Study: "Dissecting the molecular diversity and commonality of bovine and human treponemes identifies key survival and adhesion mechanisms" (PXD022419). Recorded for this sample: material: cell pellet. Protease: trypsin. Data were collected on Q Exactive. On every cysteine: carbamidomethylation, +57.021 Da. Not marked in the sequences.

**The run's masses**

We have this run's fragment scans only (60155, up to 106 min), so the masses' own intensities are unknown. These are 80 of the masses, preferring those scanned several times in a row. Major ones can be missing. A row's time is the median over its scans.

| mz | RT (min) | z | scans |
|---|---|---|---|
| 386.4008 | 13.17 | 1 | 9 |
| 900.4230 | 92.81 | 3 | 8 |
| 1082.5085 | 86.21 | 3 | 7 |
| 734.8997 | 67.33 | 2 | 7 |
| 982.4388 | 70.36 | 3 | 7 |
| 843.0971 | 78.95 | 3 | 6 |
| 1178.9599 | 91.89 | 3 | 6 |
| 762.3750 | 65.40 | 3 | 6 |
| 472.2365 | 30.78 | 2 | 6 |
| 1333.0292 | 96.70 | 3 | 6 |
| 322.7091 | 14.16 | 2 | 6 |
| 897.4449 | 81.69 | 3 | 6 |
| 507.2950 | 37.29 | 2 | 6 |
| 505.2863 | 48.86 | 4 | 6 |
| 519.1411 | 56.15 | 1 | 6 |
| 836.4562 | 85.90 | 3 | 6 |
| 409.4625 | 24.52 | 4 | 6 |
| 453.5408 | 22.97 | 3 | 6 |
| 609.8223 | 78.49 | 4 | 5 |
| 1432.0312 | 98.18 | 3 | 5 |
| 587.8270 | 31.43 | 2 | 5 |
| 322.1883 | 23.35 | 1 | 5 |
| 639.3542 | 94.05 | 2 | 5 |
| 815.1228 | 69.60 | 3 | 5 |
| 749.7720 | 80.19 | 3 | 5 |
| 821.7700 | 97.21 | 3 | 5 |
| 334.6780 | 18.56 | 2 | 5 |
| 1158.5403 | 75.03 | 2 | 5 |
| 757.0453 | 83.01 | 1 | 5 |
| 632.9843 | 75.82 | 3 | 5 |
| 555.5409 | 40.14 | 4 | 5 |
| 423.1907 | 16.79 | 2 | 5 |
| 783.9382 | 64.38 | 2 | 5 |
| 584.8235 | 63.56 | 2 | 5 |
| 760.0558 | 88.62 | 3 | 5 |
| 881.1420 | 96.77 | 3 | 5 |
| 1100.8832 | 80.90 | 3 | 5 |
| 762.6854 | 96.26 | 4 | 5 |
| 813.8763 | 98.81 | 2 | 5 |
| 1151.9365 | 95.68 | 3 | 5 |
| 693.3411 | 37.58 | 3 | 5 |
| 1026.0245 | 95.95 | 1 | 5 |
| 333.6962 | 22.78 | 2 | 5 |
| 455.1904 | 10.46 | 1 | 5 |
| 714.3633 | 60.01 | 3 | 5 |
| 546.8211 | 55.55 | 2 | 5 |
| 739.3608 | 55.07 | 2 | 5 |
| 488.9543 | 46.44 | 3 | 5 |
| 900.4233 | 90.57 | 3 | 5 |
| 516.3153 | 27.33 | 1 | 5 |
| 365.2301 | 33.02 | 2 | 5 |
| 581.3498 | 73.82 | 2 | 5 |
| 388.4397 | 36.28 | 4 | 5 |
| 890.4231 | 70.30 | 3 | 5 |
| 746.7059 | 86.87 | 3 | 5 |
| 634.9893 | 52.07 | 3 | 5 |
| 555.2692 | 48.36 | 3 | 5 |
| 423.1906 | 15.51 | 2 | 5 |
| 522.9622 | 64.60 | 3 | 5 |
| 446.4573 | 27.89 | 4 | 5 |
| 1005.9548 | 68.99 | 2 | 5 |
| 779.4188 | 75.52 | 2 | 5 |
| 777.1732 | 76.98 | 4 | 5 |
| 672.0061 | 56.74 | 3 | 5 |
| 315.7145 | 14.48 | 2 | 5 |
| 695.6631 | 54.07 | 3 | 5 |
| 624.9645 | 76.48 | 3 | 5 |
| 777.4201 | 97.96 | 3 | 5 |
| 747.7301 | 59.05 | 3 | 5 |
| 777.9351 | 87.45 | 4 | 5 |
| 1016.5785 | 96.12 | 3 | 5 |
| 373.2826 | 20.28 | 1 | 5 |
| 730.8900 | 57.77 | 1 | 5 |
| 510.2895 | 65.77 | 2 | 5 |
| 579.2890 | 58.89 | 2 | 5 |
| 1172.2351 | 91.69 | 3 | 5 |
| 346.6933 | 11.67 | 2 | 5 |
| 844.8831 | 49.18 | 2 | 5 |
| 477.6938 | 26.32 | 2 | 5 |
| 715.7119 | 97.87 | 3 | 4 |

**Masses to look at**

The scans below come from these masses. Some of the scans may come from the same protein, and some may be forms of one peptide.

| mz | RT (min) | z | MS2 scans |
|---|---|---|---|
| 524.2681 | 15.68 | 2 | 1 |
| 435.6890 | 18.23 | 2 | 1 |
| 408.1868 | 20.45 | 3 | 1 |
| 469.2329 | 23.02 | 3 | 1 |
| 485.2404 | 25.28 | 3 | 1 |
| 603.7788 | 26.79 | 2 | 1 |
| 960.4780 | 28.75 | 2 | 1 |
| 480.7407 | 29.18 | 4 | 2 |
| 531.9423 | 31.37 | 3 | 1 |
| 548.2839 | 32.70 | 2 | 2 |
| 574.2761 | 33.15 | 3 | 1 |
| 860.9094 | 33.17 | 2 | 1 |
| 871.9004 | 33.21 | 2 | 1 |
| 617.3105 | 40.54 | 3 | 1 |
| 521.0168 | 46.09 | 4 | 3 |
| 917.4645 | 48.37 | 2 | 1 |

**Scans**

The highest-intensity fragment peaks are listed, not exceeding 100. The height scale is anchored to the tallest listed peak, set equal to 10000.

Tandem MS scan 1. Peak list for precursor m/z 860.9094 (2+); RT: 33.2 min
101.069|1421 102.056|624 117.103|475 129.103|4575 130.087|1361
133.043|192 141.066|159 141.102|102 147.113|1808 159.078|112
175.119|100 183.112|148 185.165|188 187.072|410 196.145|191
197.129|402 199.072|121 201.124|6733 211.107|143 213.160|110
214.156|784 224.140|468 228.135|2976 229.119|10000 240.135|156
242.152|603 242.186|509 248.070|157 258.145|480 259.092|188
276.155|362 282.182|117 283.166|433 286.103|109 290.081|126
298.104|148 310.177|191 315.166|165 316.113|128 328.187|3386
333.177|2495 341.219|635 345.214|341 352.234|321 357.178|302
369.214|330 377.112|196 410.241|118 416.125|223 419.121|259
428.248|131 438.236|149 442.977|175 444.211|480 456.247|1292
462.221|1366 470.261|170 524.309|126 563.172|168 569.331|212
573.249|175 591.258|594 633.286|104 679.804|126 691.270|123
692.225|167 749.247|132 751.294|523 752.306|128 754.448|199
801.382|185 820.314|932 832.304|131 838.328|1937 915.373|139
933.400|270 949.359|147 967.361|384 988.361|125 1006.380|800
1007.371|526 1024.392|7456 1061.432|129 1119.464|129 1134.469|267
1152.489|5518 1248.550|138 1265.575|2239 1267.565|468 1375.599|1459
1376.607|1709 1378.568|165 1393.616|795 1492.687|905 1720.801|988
Suggested sequence: DLVQLKGESCEEGEK
Certainty: high
Runners-up: none close
Annotation: b(2) (229.119) | y(9) (1024.392) | a(2) (201.124) | y(10) (1152.489) | y(1)-H2O (129.103) | b(3) (328.187) | int(VQ) (228.135) | y(3) (333.177) | y(11) (1265.575) | y(7) (838.328) | y(1) (147.113) | y(12)-NH3 (1376.607) | y(4) (462.221) | y(1)-NH3 (130.087) | b(4) (456.247) | parent (1720.801) | y(7)-H2O (820.314) | y(13) (1492.687) | y(9)-H2O (1006.380) | y(12) (1393.616) | int(QL-CO) (214.156) | int(LVQ) (341.219) | imm E (102.056) | int(QL) (242.152) | y(5) (591.258) | y(9)-NH3 (1007.371) | y(6) (751.294) | int(LK) (242.186) | y(2)-H2O (258.145) | y(4)-H2O (444.211) | int(GE) (187.072) | y(8) (967.361) | y(2) (276.155) | b(7)-NH3^2 (369.214) | y(10)-H2O (1134.469) | int(CEE) (419.121) | b(5) (569.331) | b(7) (754.448) | int(ESC) (377.112) | imm C(cam) (133.043) | b(3)-H2O (310.177) | int(EE) (259.092) | int(LV-CO) (185.165) | y(5)-H2O (573.249) | y(3)-H2O (315.166) | int(SC) (248.070) | b(4)-H2O (438.236) | int(EEG-H2O) (298.104) | y(8)-H2O (949.359) | b(2)-H2O (211.107) | y(11)-NH3 (1248.550) | a(4) (428.248) | int(EEG) (316.113) | int(CE) (290.081) | int(GE-CO) (159.078) | int(LV) (213.160) | y(11)^2 (633.286)

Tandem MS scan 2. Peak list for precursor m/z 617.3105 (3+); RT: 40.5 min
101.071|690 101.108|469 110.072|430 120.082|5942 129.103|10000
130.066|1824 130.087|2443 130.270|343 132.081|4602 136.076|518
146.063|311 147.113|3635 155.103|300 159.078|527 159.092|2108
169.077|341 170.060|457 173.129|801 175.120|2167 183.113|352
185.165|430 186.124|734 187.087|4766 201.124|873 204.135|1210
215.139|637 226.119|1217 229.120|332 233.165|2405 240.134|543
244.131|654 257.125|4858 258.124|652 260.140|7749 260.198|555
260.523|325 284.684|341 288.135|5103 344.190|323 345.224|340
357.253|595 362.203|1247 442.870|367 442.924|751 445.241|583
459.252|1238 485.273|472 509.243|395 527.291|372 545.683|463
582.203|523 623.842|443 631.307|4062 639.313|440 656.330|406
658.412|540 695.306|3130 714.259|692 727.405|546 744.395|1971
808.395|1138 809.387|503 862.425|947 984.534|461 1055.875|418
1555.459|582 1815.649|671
Suggested sequence: TWIDKQGNVLGEM[Oxidation]GTGK
Certainty: fairly high
Runners-up: none close
Annotation: y(1)-H2O (129.103) | a(2) (260.140) | b(2) (288.135) | y(7)-CH4SO (631.307) | y(1) (147.113) | y(7) (695.306) | y(1)-NH3 (130.087) | imm W (159.092) | y(8)-CH4SO (744.395) | y(4) (362.203) | y(2) (204.135) | y(8) (808.395) | y(2)-H2O (186.124) | imm Q (101.071) | y(5)-CH4SO (445.241) | int(IDKQ) (485.273) | imm K (101.108) | y(5) (509.243) | y(4)-H2O (344.190)

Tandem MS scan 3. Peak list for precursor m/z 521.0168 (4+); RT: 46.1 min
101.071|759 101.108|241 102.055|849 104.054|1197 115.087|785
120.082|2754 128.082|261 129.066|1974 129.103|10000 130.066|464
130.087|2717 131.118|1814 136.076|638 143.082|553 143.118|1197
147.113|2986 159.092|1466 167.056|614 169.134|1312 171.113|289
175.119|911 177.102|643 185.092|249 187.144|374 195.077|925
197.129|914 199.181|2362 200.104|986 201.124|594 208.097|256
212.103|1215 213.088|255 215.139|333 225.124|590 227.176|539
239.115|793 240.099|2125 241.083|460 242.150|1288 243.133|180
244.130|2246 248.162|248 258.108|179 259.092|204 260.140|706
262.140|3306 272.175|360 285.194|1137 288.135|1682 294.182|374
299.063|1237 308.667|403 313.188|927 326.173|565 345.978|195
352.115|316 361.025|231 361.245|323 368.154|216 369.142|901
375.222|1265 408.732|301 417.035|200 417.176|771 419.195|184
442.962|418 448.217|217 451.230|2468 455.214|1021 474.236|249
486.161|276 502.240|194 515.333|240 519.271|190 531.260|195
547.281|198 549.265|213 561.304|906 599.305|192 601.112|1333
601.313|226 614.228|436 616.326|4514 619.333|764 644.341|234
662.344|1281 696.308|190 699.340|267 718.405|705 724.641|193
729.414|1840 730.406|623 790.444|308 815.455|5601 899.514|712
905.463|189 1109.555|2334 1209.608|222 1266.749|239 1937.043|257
Suggested sequence: IQQEMDKVGFDKTWIDK
Certainty: high
Runners-up: none close
Annotation: y(1)-H2O (129.103) | y(2) (262.140) | y(1) (147.113) | imm F (120.082) | y(1)-NH3 (130.087) | y(9) (1109.555) | y(2)-H2O (244.130) | imm W (159.092) | b(2) (242.150) | y(5) (662.344) | y(3) (375.222) | imm M (104.054) | int(KVG) (285.194) | y(4) (561.304) | imm E (102.055) | imm Q (101.071) | b(2)-NH3 (225.124) | y(6) (790.444) | int(MDKV) (474.236) | imm K (101.108) | y(5)-H2O (644.341) | int(GFDK) (448.217) | y(7) (905.463) | int(VGFD) (419.195)
Likely interfering peptide: AAGILPNMVR (2+, m/z 521.30): b(2) (143.082) | y(1) (175.119) | b(3) (200.104) | b(4) (313.188) | y(4) (519.271) | y(5) (616.326) | y(8) (899.514)

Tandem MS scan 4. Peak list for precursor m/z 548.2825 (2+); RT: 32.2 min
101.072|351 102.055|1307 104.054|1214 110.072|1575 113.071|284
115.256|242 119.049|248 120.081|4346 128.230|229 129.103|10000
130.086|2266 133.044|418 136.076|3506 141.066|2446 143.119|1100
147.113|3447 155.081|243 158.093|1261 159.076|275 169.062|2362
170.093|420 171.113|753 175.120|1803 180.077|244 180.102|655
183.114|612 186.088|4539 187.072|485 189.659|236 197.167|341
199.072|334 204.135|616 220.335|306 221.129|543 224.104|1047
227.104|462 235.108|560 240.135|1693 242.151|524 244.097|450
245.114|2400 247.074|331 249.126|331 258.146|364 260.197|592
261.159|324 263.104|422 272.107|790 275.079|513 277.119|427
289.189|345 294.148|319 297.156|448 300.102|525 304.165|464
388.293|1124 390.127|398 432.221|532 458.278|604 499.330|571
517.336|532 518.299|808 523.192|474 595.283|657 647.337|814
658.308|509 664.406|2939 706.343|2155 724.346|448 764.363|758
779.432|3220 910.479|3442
Suggested sequence: ANMDFEKIK
Certainty: high
Runners-up: none close
Annotation: y(1)-H2O (129.103) | b(2) (186.088) | imm F (120.081) | y(1) (147.113) | y(7) (910.479) | y(6) (779.432) | y(5) (664.406) | b(2)-NH3 (169.062) | y(1)-NH3 (130.086) | imm E (102.055) | a(2) (158.093) | imm M (104.054) | y(3) (388.293) | int(FEKI) (518.299) | y(2) (260.197) | y(4)-H2O (499.330) | y(4) (517.336) | b(3)-NH3 (300.102)

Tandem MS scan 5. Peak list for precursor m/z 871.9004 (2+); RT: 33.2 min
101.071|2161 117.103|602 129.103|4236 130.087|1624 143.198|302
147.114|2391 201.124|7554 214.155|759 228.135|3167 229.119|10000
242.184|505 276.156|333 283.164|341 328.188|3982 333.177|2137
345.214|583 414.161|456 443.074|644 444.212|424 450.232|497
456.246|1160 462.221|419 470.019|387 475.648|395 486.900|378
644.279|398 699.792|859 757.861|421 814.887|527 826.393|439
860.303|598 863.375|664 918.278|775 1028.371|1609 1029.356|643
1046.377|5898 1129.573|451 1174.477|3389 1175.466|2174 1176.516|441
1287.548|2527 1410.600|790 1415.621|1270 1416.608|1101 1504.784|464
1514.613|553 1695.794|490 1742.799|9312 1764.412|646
Compared with scan 1, this peptide measures about 21.98 Da heavier. The peaks in common include scan 1's b(2), b(3), b(4), y(1), y(2), y(3) and y(4). Shifted by that mass, divided by the ion's charge: scan 1's y(7) to 860.303, y(9) to 1046.377, y(10) to 1174.477, y(11) to 1287.548, y(11)^2 to 644.279.
Suggested sequence: DLVQLKGESCEEGEK + a sodium ion in place of a proton (+21.982 Da) (site open)
Certainty: fairly high
Runners-up: none close
Annotation: b(2) (229.119) | parent (1742.799) | a(2) (201.124) | y(9) (1046.377) | y(1)-H2O (129.103) | b(3) (328.188) | y(10) (1174.477) | int(VQ) (228.135) | y(11) (1287.548) | y(1) (147.114) | imm Q (101.071) | y(3) (333.177) | y(1)-NH3 (130.087) | y(9)-H2O (1028.371) | y(12) (1415.621) | b(4) (456.246) | y(12)-NH3^2 (699.792) | b(12) (1410.600) | parent-NH3^2 (863.375) | y(9)-NH3 (1029.356) | y(7) (860.303) | y(4)-H2O (444.212) | y(4) (462.221) | y(11)^2 (644.279) | y(2) (276.156)

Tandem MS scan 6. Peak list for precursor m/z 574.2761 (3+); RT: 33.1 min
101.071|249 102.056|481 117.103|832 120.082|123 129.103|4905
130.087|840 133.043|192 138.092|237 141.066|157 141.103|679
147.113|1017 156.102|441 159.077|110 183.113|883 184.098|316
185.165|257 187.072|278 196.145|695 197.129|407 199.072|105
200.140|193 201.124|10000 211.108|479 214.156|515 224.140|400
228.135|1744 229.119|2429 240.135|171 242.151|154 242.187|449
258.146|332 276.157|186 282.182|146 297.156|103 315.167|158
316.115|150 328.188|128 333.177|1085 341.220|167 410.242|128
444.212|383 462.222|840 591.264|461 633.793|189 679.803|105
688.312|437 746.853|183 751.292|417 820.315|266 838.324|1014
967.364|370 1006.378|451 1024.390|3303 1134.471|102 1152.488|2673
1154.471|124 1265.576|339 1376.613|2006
The same neutral mass as scan 1, in a different charge state and at about the same time. Recurring here: scan 1's y(4), y(5), y(6), y(7), y(8), y(9), y(10) and y(11).
Suggested sequence: DLVQLKGESCEEGEK
Certainty: high
Runners-up: none close
Annotation: a(2) (201.124) | y(1)-H2O (129.103) | y(9) (1024.390) | y(10) (1152.488) | b(2) (229.119) | y(12)-NH3 (1376.613) | int(VQ) (228.135) | y(3) (333.177) | y(1) (147.113) | y(7) (838.324) | y(1)-NH3 (130.087) | y(4) (462.222) | int(QL-CO) (214.156) | imm E (102.056) | b(2)-H2O (211.108) | y(5) (591.264) | y(9)-H2O (1006.378) | int(LK) (242.187) | y(12)-H2O^2 (688.312) | y(6) (751.292) | y(4)-H2O (444.212) | y(8) (967.364) | y(11) (1265.576) | y(2)-H2O (258.146) | int(GE) (187.072) | y(7)-H2O (820.315) | imm Q (101.071) | int(VQ-CO) (200.140) | imm C(cam) (133.043) | y(2) (276.157) | y(13)^2 (746.853) | int(LVQ) (341.220) | y(3)-H2O (315.167) | int(QL) (242.151) | int(EEG) (316.115) | b(3) (328.188) | int(GE-CO) (159.077) | y(10)-H2O (1134.471)

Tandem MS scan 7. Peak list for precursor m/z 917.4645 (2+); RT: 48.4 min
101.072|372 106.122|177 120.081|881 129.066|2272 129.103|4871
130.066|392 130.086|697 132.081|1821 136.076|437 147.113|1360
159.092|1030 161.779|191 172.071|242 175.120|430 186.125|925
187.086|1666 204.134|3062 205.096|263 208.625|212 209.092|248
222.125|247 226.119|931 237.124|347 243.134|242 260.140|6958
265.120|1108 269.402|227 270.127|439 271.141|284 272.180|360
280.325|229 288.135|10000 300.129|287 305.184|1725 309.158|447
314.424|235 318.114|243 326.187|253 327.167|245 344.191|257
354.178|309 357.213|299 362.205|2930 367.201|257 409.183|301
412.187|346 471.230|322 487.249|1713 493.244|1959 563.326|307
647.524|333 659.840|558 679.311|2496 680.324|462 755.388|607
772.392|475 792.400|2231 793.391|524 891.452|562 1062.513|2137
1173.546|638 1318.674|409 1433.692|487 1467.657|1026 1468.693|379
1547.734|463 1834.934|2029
Relative to scan 2, the neutral mass is about 16.00 Da lighter. Recurring here: that scan's b(2), y(1), y(2) and y(4). Moved by the same mass: scan 2's y(5) to 493.244, y(7) to 679.311, y(8) to 792.400.
Suggested sequence: TWIDKQGNVLGEMGTGK
Certainty: high
Runners-up: none close
Annotation: b(2) (288.135) | a(2) (260.140) | y(1)-H2O (129.103) | y(2) (204.134) | y(4) (362.205) | y(7) (679.311) | y(8) (792.400) | y(11) (1062.513) | y(5) (493.244) | y(3) (305.184) | y(1) (147.113) | imm W (159.092) | y(2)-H2O (186.125) | y(1)-NH3 (130.086) | y(12)-NH3 (1173.546) | y(9) (891.452) | y(13)^2 (659.840) | y(14) (1433.692) | b(6) (772.392) | b(2)-H2O (270.127) | y(13) (1318.674) | imm Q (101.072) | int(IDK) (357.213) | int(QGN) (300.129) | int(GNV) (271.141) | y(4)-H2O (344.191) | int(GEM) (318.114) | int(GN) (172.071)

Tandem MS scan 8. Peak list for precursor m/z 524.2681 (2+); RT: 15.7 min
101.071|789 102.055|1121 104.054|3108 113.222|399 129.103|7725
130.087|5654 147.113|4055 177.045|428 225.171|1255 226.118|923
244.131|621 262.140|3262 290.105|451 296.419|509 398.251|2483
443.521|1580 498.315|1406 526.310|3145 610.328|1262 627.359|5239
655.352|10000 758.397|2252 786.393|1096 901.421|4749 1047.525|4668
Suggested sequence: RIQQEMDK
Certainty: high
Runners-up: none close
Annotation: b(5) (655.352) | y(1)-H2O (129.103) | y(1)-NH3 (130.087) | a(5) (627.359) | b(7) (901.421) | parent (1047.525) | y(1) (147.113) | y(2) (262.140) | b(4) (526.310) | imm M (104.054) | b(3) (398.251) | a(6) (758.397) | a(4) (498.315) | imm E (102.055) | b(6) (786.393) | imm Q (101.071) | y(2)-H2O (244.131)

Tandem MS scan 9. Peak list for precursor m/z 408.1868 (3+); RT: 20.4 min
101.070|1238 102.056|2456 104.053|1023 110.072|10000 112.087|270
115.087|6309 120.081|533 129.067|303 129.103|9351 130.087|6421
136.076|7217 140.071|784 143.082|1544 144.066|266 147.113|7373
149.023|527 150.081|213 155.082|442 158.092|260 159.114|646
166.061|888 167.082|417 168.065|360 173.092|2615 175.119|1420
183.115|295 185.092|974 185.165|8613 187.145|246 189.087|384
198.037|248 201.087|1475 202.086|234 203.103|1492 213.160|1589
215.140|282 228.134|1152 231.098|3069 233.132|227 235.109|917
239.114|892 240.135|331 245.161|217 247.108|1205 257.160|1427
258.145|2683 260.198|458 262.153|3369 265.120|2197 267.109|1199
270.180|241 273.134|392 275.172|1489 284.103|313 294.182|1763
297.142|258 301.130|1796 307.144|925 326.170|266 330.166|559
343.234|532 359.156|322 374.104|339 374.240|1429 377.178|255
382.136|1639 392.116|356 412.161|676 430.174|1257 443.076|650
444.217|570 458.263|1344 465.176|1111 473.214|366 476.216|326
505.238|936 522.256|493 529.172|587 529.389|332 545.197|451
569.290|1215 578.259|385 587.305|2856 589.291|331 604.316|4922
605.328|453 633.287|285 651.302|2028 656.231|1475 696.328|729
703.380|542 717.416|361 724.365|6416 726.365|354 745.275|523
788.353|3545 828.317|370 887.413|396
Suggested sequence: AAEYHEDM[Oxidation]IK
Certainty: high
Runners-up: none close
Annotation: imm H (110.072) | y(1)-H2O (129.103) | y(1) (147.113) | imm Y (136.076) | y(1)-NH3 (130.087) | y(6)-CH4SO (724.365) | a(2) (115.087) | y(6) (788.353) | y(5)-CH4SO (587.305) | imm E (102.056) | y(5) (651.302) | int(HED) (382.136) | b(2) (143.082) | y(4)-CH4SO (458.263) | int(EYH) (430.174) | imm M (104.053) | y(4)-NH3 (505.238) | int(EYH-H2O) (412.161) | int(HEDM[Oxidation]) (529.172) | y(7)-CH4SO^2 (444.217) | y(3)-CH4SO (343.234) | y(4) (522.256) | y(2) (260.198) | int(YHED) (545.197) | int(EDM[Oxidation]) (392.116) | int(EDM[Oxidation]-H2O) (374.104) | y(7)^2 (476.216) | y(5)-H2O (633.287)

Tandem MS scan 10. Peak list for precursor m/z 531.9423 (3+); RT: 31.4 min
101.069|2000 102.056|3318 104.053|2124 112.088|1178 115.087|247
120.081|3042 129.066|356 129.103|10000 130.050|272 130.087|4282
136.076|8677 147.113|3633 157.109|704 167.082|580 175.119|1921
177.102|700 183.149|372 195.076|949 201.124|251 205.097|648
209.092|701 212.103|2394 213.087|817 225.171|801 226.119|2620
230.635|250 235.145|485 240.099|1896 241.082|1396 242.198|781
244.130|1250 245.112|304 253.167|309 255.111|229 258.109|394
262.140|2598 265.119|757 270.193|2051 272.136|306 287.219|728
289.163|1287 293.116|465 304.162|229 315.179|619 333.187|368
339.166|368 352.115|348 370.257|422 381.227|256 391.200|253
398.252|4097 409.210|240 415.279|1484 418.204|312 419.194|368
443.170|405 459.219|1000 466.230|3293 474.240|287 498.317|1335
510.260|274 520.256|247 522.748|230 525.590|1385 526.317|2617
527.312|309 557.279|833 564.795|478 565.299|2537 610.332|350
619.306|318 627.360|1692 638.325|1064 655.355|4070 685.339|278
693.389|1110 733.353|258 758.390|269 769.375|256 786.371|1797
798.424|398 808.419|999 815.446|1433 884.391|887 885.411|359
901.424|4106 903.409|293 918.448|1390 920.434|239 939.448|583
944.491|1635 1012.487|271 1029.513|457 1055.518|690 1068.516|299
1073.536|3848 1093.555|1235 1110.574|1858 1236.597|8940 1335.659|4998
Relative to scan 8, the neutral mass is about 546.28 Da heavier. The peaks in common include that scan's b(3), b(4), b(5), b(7), y(1) and y(2).
Suggested sequence: RIQQEMDKVGFDK
Certainty: high
Runners-up: none close
Annotation: y(1)-H2O (129.103) | y(1)-NH3 (130.087) | b(7) (901.424) | b(3) (398.252) | b(5) (655.355) | y(1) (147.113) | imm E (102.056) | y(4) (466.230) | imm F (120.081) | b(4) (526.317) | y(2) (262.140) | y(5) (565.299) | imm M (104.053) | b(2) (270.193) | b(9)-H2O (1110.574) | a(5) (627.360) | a(4) (498.317) | y(2)-H2O (244.130) | imm R-NH3 (112.088) | y(6) (693.389) | b(5)-NH3 (638.325) | y(7) (808.419) | b(7)-NH3 (884.391) | a(2) (242.198) | b(9)^2 (564.795) | b(8) (1029.513) | a(3) (370.257) | int(VGFD) (419.194) | b(2)-NH3 (253.167) | y(2)-NH3 (245.112) | y(9) (1068.516) | int(MDKV) (474.240) | b(8)-NH3 (1012.487) | b(6)-NH3 (769.375) | b(3)-NH3 (381.227) | y(3)-H2O (391.200) | y(3) (409.210)

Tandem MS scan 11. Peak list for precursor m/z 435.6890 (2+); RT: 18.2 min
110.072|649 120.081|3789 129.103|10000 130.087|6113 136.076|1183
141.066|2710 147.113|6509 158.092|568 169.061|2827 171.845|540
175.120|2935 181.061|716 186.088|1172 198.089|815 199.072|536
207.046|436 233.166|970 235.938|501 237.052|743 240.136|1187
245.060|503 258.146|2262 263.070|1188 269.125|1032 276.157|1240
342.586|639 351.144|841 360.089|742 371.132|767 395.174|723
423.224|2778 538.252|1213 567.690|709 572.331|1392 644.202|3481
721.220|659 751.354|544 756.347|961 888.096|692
Suggested sequence: ANM[Oxidation]DFEK
Certainty: high
Runners-up: none close
Annotation: y(1)-H2O (129.103) | y(1) (147.113) | y(1)-NH3 (130.087) | imm F (120.081) | b(2)-NH3 (169.061) | y(3) (423.224) | y(2)-H2O (258.146) | y(2) (276.157) | y(4) (538.252) | int(M[Oxidation]D) (263.070) | b(2) (186.088) | b(3)-CH4SO (269.125) | a(2) (158.092)

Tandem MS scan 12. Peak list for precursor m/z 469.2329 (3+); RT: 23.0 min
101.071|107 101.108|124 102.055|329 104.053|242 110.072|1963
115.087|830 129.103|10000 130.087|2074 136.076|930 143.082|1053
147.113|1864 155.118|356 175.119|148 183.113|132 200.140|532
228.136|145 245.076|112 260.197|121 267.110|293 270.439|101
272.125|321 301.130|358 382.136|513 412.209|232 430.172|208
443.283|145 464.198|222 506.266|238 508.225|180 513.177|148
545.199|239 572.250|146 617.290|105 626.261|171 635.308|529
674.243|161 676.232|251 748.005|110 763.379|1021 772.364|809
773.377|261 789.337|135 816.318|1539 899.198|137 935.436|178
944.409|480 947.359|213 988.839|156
Suggested sequence: AKAAEYHEDMIK
Certainty: high
Runners-up: none close
Annotation: y(1)-H2O (129.103) | y(1)-NH3 (130.087) | imm H (110.072) | y(1) (147.113) | imm Y (136.076) | y(6) (772.364) | b(2) (200.140) | y(5) (635.308) | int(HED) (382.136) | imm E (102.055) | int(AAE) (272.125) | imm M (104.053) | int(YHED) (545.199) | y(4) (506.266) | int(EYH) (430.172) | b(9)^2 (508.225) | y(7) (935.436) | int(HEDM) (513.177) | b(2)-NH3 (183.113) | imm K (101.108) | y(2) (260.197) | b(6)-NH3 (617.290)

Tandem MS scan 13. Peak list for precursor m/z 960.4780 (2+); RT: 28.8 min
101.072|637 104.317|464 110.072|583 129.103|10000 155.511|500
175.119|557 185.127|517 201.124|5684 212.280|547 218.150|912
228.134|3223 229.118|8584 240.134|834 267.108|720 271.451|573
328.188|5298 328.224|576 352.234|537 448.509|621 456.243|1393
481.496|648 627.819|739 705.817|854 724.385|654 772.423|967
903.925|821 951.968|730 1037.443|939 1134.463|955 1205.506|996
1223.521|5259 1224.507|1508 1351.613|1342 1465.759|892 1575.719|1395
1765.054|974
Compared with scan 6, this peptide measures about 199.13 Da heavier. Recurring here: that scan's b(2) and b(3). Shifted by that mass: that scan's y(9) to 1223.521 (y(11) here), y(10) to 1351.613 (y(12) here).
Suggested sequence: DLVQLKGESCEEGEKAK
Certainty: fairly high
Runners-up: none close
Annotation: y(1)-H2O (129.103) | b(2) (229.118) | a(2) (201.124) | b(3) (328.188) | y(11) (1223.521) | int(VQ) (228.134) | y(14)-NH3 (1575.719) | b(4) (456.243) | y(12) (1351.613) | y(11)-H2O (1205.506) | y(2) (218.150) | parent-NH3^2 (951.968) | imm Q (101.072)

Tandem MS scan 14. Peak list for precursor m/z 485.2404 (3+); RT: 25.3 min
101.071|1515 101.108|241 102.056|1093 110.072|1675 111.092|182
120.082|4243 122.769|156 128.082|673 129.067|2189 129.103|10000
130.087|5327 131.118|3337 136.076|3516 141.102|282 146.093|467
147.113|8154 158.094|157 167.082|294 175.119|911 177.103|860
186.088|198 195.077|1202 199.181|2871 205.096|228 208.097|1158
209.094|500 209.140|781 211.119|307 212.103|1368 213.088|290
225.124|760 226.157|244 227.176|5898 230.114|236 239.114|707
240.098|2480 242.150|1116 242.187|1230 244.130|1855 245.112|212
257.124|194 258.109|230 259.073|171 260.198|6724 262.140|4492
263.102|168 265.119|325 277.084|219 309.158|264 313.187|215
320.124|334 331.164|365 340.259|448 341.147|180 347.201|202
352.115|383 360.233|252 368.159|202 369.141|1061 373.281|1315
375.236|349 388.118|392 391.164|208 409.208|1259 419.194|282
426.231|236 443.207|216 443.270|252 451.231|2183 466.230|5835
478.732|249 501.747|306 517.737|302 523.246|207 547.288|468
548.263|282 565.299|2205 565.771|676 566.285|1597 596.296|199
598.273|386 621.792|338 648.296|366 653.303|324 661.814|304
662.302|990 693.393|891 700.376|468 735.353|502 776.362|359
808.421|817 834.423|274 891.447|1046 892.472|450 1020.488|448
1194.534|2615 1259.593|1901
Against scan 10, this peptide measures about 140.11 Da lighter. The peaks in common include scan 10's y(1), y(2), y(3), y(4), y(5), y(6) and y(7).
Suggested sequence: IQQEM[Oxidation]DKVGFDK
Certainty: high
Runners-up: none close
Annotation: y(1)-H2O (129.103) | y(1) (147.113) | y(4) (466.230) | y(1)-NH3 (130.087) | y(2) (262.140) | imm F (120.082) | y(5) (565.299) | y(2)-H2O (244.130) | imm Q (101.071) | y(3) (409.208) | b(2) (242.150) | imm E (102.056) | y(11)-NH3^2 (662.302) | y(6) (693.393) | y(7) (808.421) | b(2)-NH3 (225.124) | y(5)-H2O (547.288) | y(10)-NH3^2 (598.273) | int(GFD) (320.124) | int(VGFD) (419.194) | imm K (101.108) | y(2)-NH3 (245.112) | int(M[Oxidation]DK) (391.164) | y(6)^2 (347.201)

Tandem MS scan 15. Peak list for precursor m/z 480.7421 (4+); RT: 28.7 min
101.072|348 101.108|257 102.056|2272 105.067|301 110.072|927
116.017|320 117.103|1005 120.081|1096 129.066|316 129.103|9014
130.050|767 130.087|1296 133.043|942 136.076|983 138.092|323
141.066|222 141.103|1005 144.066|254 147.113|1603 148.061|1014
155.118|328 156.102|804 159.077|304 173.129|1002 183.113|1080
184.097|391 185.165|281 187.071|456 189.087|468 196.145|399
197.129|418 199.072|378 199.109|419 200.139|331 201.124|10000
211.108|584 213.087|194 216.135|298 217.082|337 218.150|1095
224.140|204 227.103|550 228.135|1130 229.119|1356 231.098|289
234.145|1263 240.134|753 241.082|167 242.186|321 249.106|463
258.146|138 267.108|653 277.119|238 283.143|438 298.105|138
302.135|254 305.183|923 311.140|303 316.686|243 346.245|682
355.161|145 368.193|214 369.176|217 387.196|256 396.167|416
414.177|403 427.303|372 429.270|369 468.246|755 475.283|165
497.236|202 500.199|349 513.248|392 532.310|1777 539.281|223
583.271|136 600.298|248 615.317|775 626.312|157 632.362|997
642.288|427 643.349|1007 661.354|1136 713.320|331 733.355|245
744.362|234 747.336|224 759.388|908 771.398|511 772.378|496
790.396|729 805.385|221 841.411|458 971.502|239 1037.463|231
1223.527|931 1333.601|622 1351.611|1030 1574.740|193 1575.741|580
Same neutral mass as scan 13, in a different charge state and at about the same time. Shared peaks include that scan's b(2), y(2), y(11) and y(12).
Suggested sequence: DLVQLKGESCEEGEKAK
Certainty: high
Runners-up: none close
Annotation: a(2) (201.124) | y(1)-H2O (129.103) | imm E (102.056) | y(5) (532.310) | y(1) (147.113) | b(2) (229.119) | y(1)-NH3 (130.087) | y(6) (661.354) | y(2) (218.150) | y(12) (1351.611) | y(6)-H2O (643.349) | imm C(cam) (133.043) | y(11) (1223.527) | y(7) (790.396) | y(3) (346.245) | y(12)-H2O (1333.601) | b(2)-H2O (211.108) | y(14)-NH3 (1575.741) | y(7)-H2O (772.378) | imm Q (101.072) | y(2)-H2O (200.139) | imm K (101.108) | y(9) (1037.463) | y(14)-H2O (1574.740) | y(4) (475.283) | y(5)-NH3^2 (258.146)

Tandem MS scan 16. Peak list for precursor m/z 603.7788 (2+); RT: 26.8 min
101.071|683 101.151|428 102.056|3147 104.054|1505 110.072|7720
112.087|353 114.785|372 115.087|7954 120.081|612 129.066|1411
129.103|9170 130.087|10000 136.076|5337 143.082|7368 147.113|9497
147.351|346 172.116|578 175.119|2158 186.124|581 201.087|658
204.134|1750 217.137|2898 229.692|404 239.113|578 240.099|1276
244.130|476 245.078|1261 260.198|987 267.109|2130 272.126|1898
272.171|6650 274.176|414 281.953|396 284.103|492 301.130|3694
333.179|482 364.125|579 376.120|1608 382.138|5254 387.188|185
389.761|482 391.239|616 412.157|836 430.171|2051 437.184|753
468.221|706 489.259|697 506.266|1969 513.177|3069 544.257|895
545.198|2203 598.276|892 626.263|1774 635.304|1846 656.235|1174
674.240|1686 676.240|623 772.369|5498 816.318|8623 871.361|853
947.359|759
Against scan 9, this peptide measures about 16.00 Da lighter. Shared peaks include that scan's b(2), y(1) and y(2). Moved by the same mass, divided by the ion's charge: that scan's y(4) to 506.266, y(5) to 635.304, y(6) to 772.369, y(7)^2 to 468.221.
Suggested sequence: AAEYHEDMIK
Certainty: high
Runners-up: none close
Annotation: y(1)-NH3 (130.087) | y(1) (147.113) | y(1)-H2O (129.103) | b(7) (816.318) | a(2) (115.087) | imm H (110.072) | b(2) (143.082) | y(6) (772.369) | imm Y (136.076) | int(HED) (382.138) | int(YH) (301.130) | imm E (102.056) | int(HEDM) (513.177) | int(YHED) (545.198) | int(HE) (267.109) | int(EYH) (430.171) | y(4) (506.266) | b(3) (272.126) | y(5) (635.304) | int(EDM) (376.120) | imm M (104.054) | int(ED) (245.078) | y(2) (260.198) | b(8) (947.359) | y(7)^2 (468.221) | int(AE) (201.087) | y(3) (391.239) | int(HED-H2O) (364.125) | int(HE-CO) (239.113) | a(3) (244.130)

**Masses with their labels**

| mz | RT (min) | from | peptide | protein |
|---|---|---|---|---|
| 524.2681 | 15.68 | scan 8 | RIQQEMDK | ygeY |
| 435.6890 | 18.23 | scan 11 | ANM[Oxidation]DFEK | ygeY |
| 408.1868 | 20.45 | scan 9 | AAEYHEDM[Oxidation]IK | ygeY |
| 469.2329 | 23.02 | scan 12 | AKAAEYHEDMIK | ygeY |
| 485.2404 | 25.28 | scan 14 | IQQEM[Oxidation]DKVGFDK | ygeY |
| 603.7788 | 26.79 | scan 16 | AAEYHEDMIK | ygeY |
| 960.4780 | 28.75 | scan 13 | DLVQLKGESCEEGEKAK | ygeY |
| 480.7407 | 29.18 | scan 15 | DLVQLKGESCEEGEKAK | ygeY |
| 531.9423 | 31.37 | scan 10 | RIQQEMDKVGFDK | ygeY |
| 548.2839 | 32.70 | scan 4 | ANMDFEKIK | ygeY |
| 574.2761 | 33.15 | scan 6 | DLVQLKGESCEEGEK | ygeY |
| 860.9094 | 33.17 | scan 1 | DLVQLKGESCEEGEK | ygeY |
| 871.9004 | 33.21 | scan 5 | DLVQLKGESCEEGEK and a sodium ion in place of a proton (+21.982 Da), position not fixed by the fragments | ygeY |
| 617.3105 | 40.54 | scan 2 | TWIDKQGNVLGEM[Oxidation]GTGK | ygeY |
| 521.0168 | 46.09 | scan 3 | IQQEMDKVGFDKTWIDK | ygeY |
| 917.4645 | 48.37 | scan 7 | TWIDKQGNVLGEMGTGK | ygeY |

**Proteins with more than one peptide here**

- Scans 1, 2, 3, 4, 5, 6, 7, 8, 9, 10, 11, 12, 13, 14, 15 and 16: 11 peptides of Putative peptidase (ygeY, A0A0B7GUD4, Treponema phagedenis). These scans cover residues 2-22 and 26-72 of its 440 residues.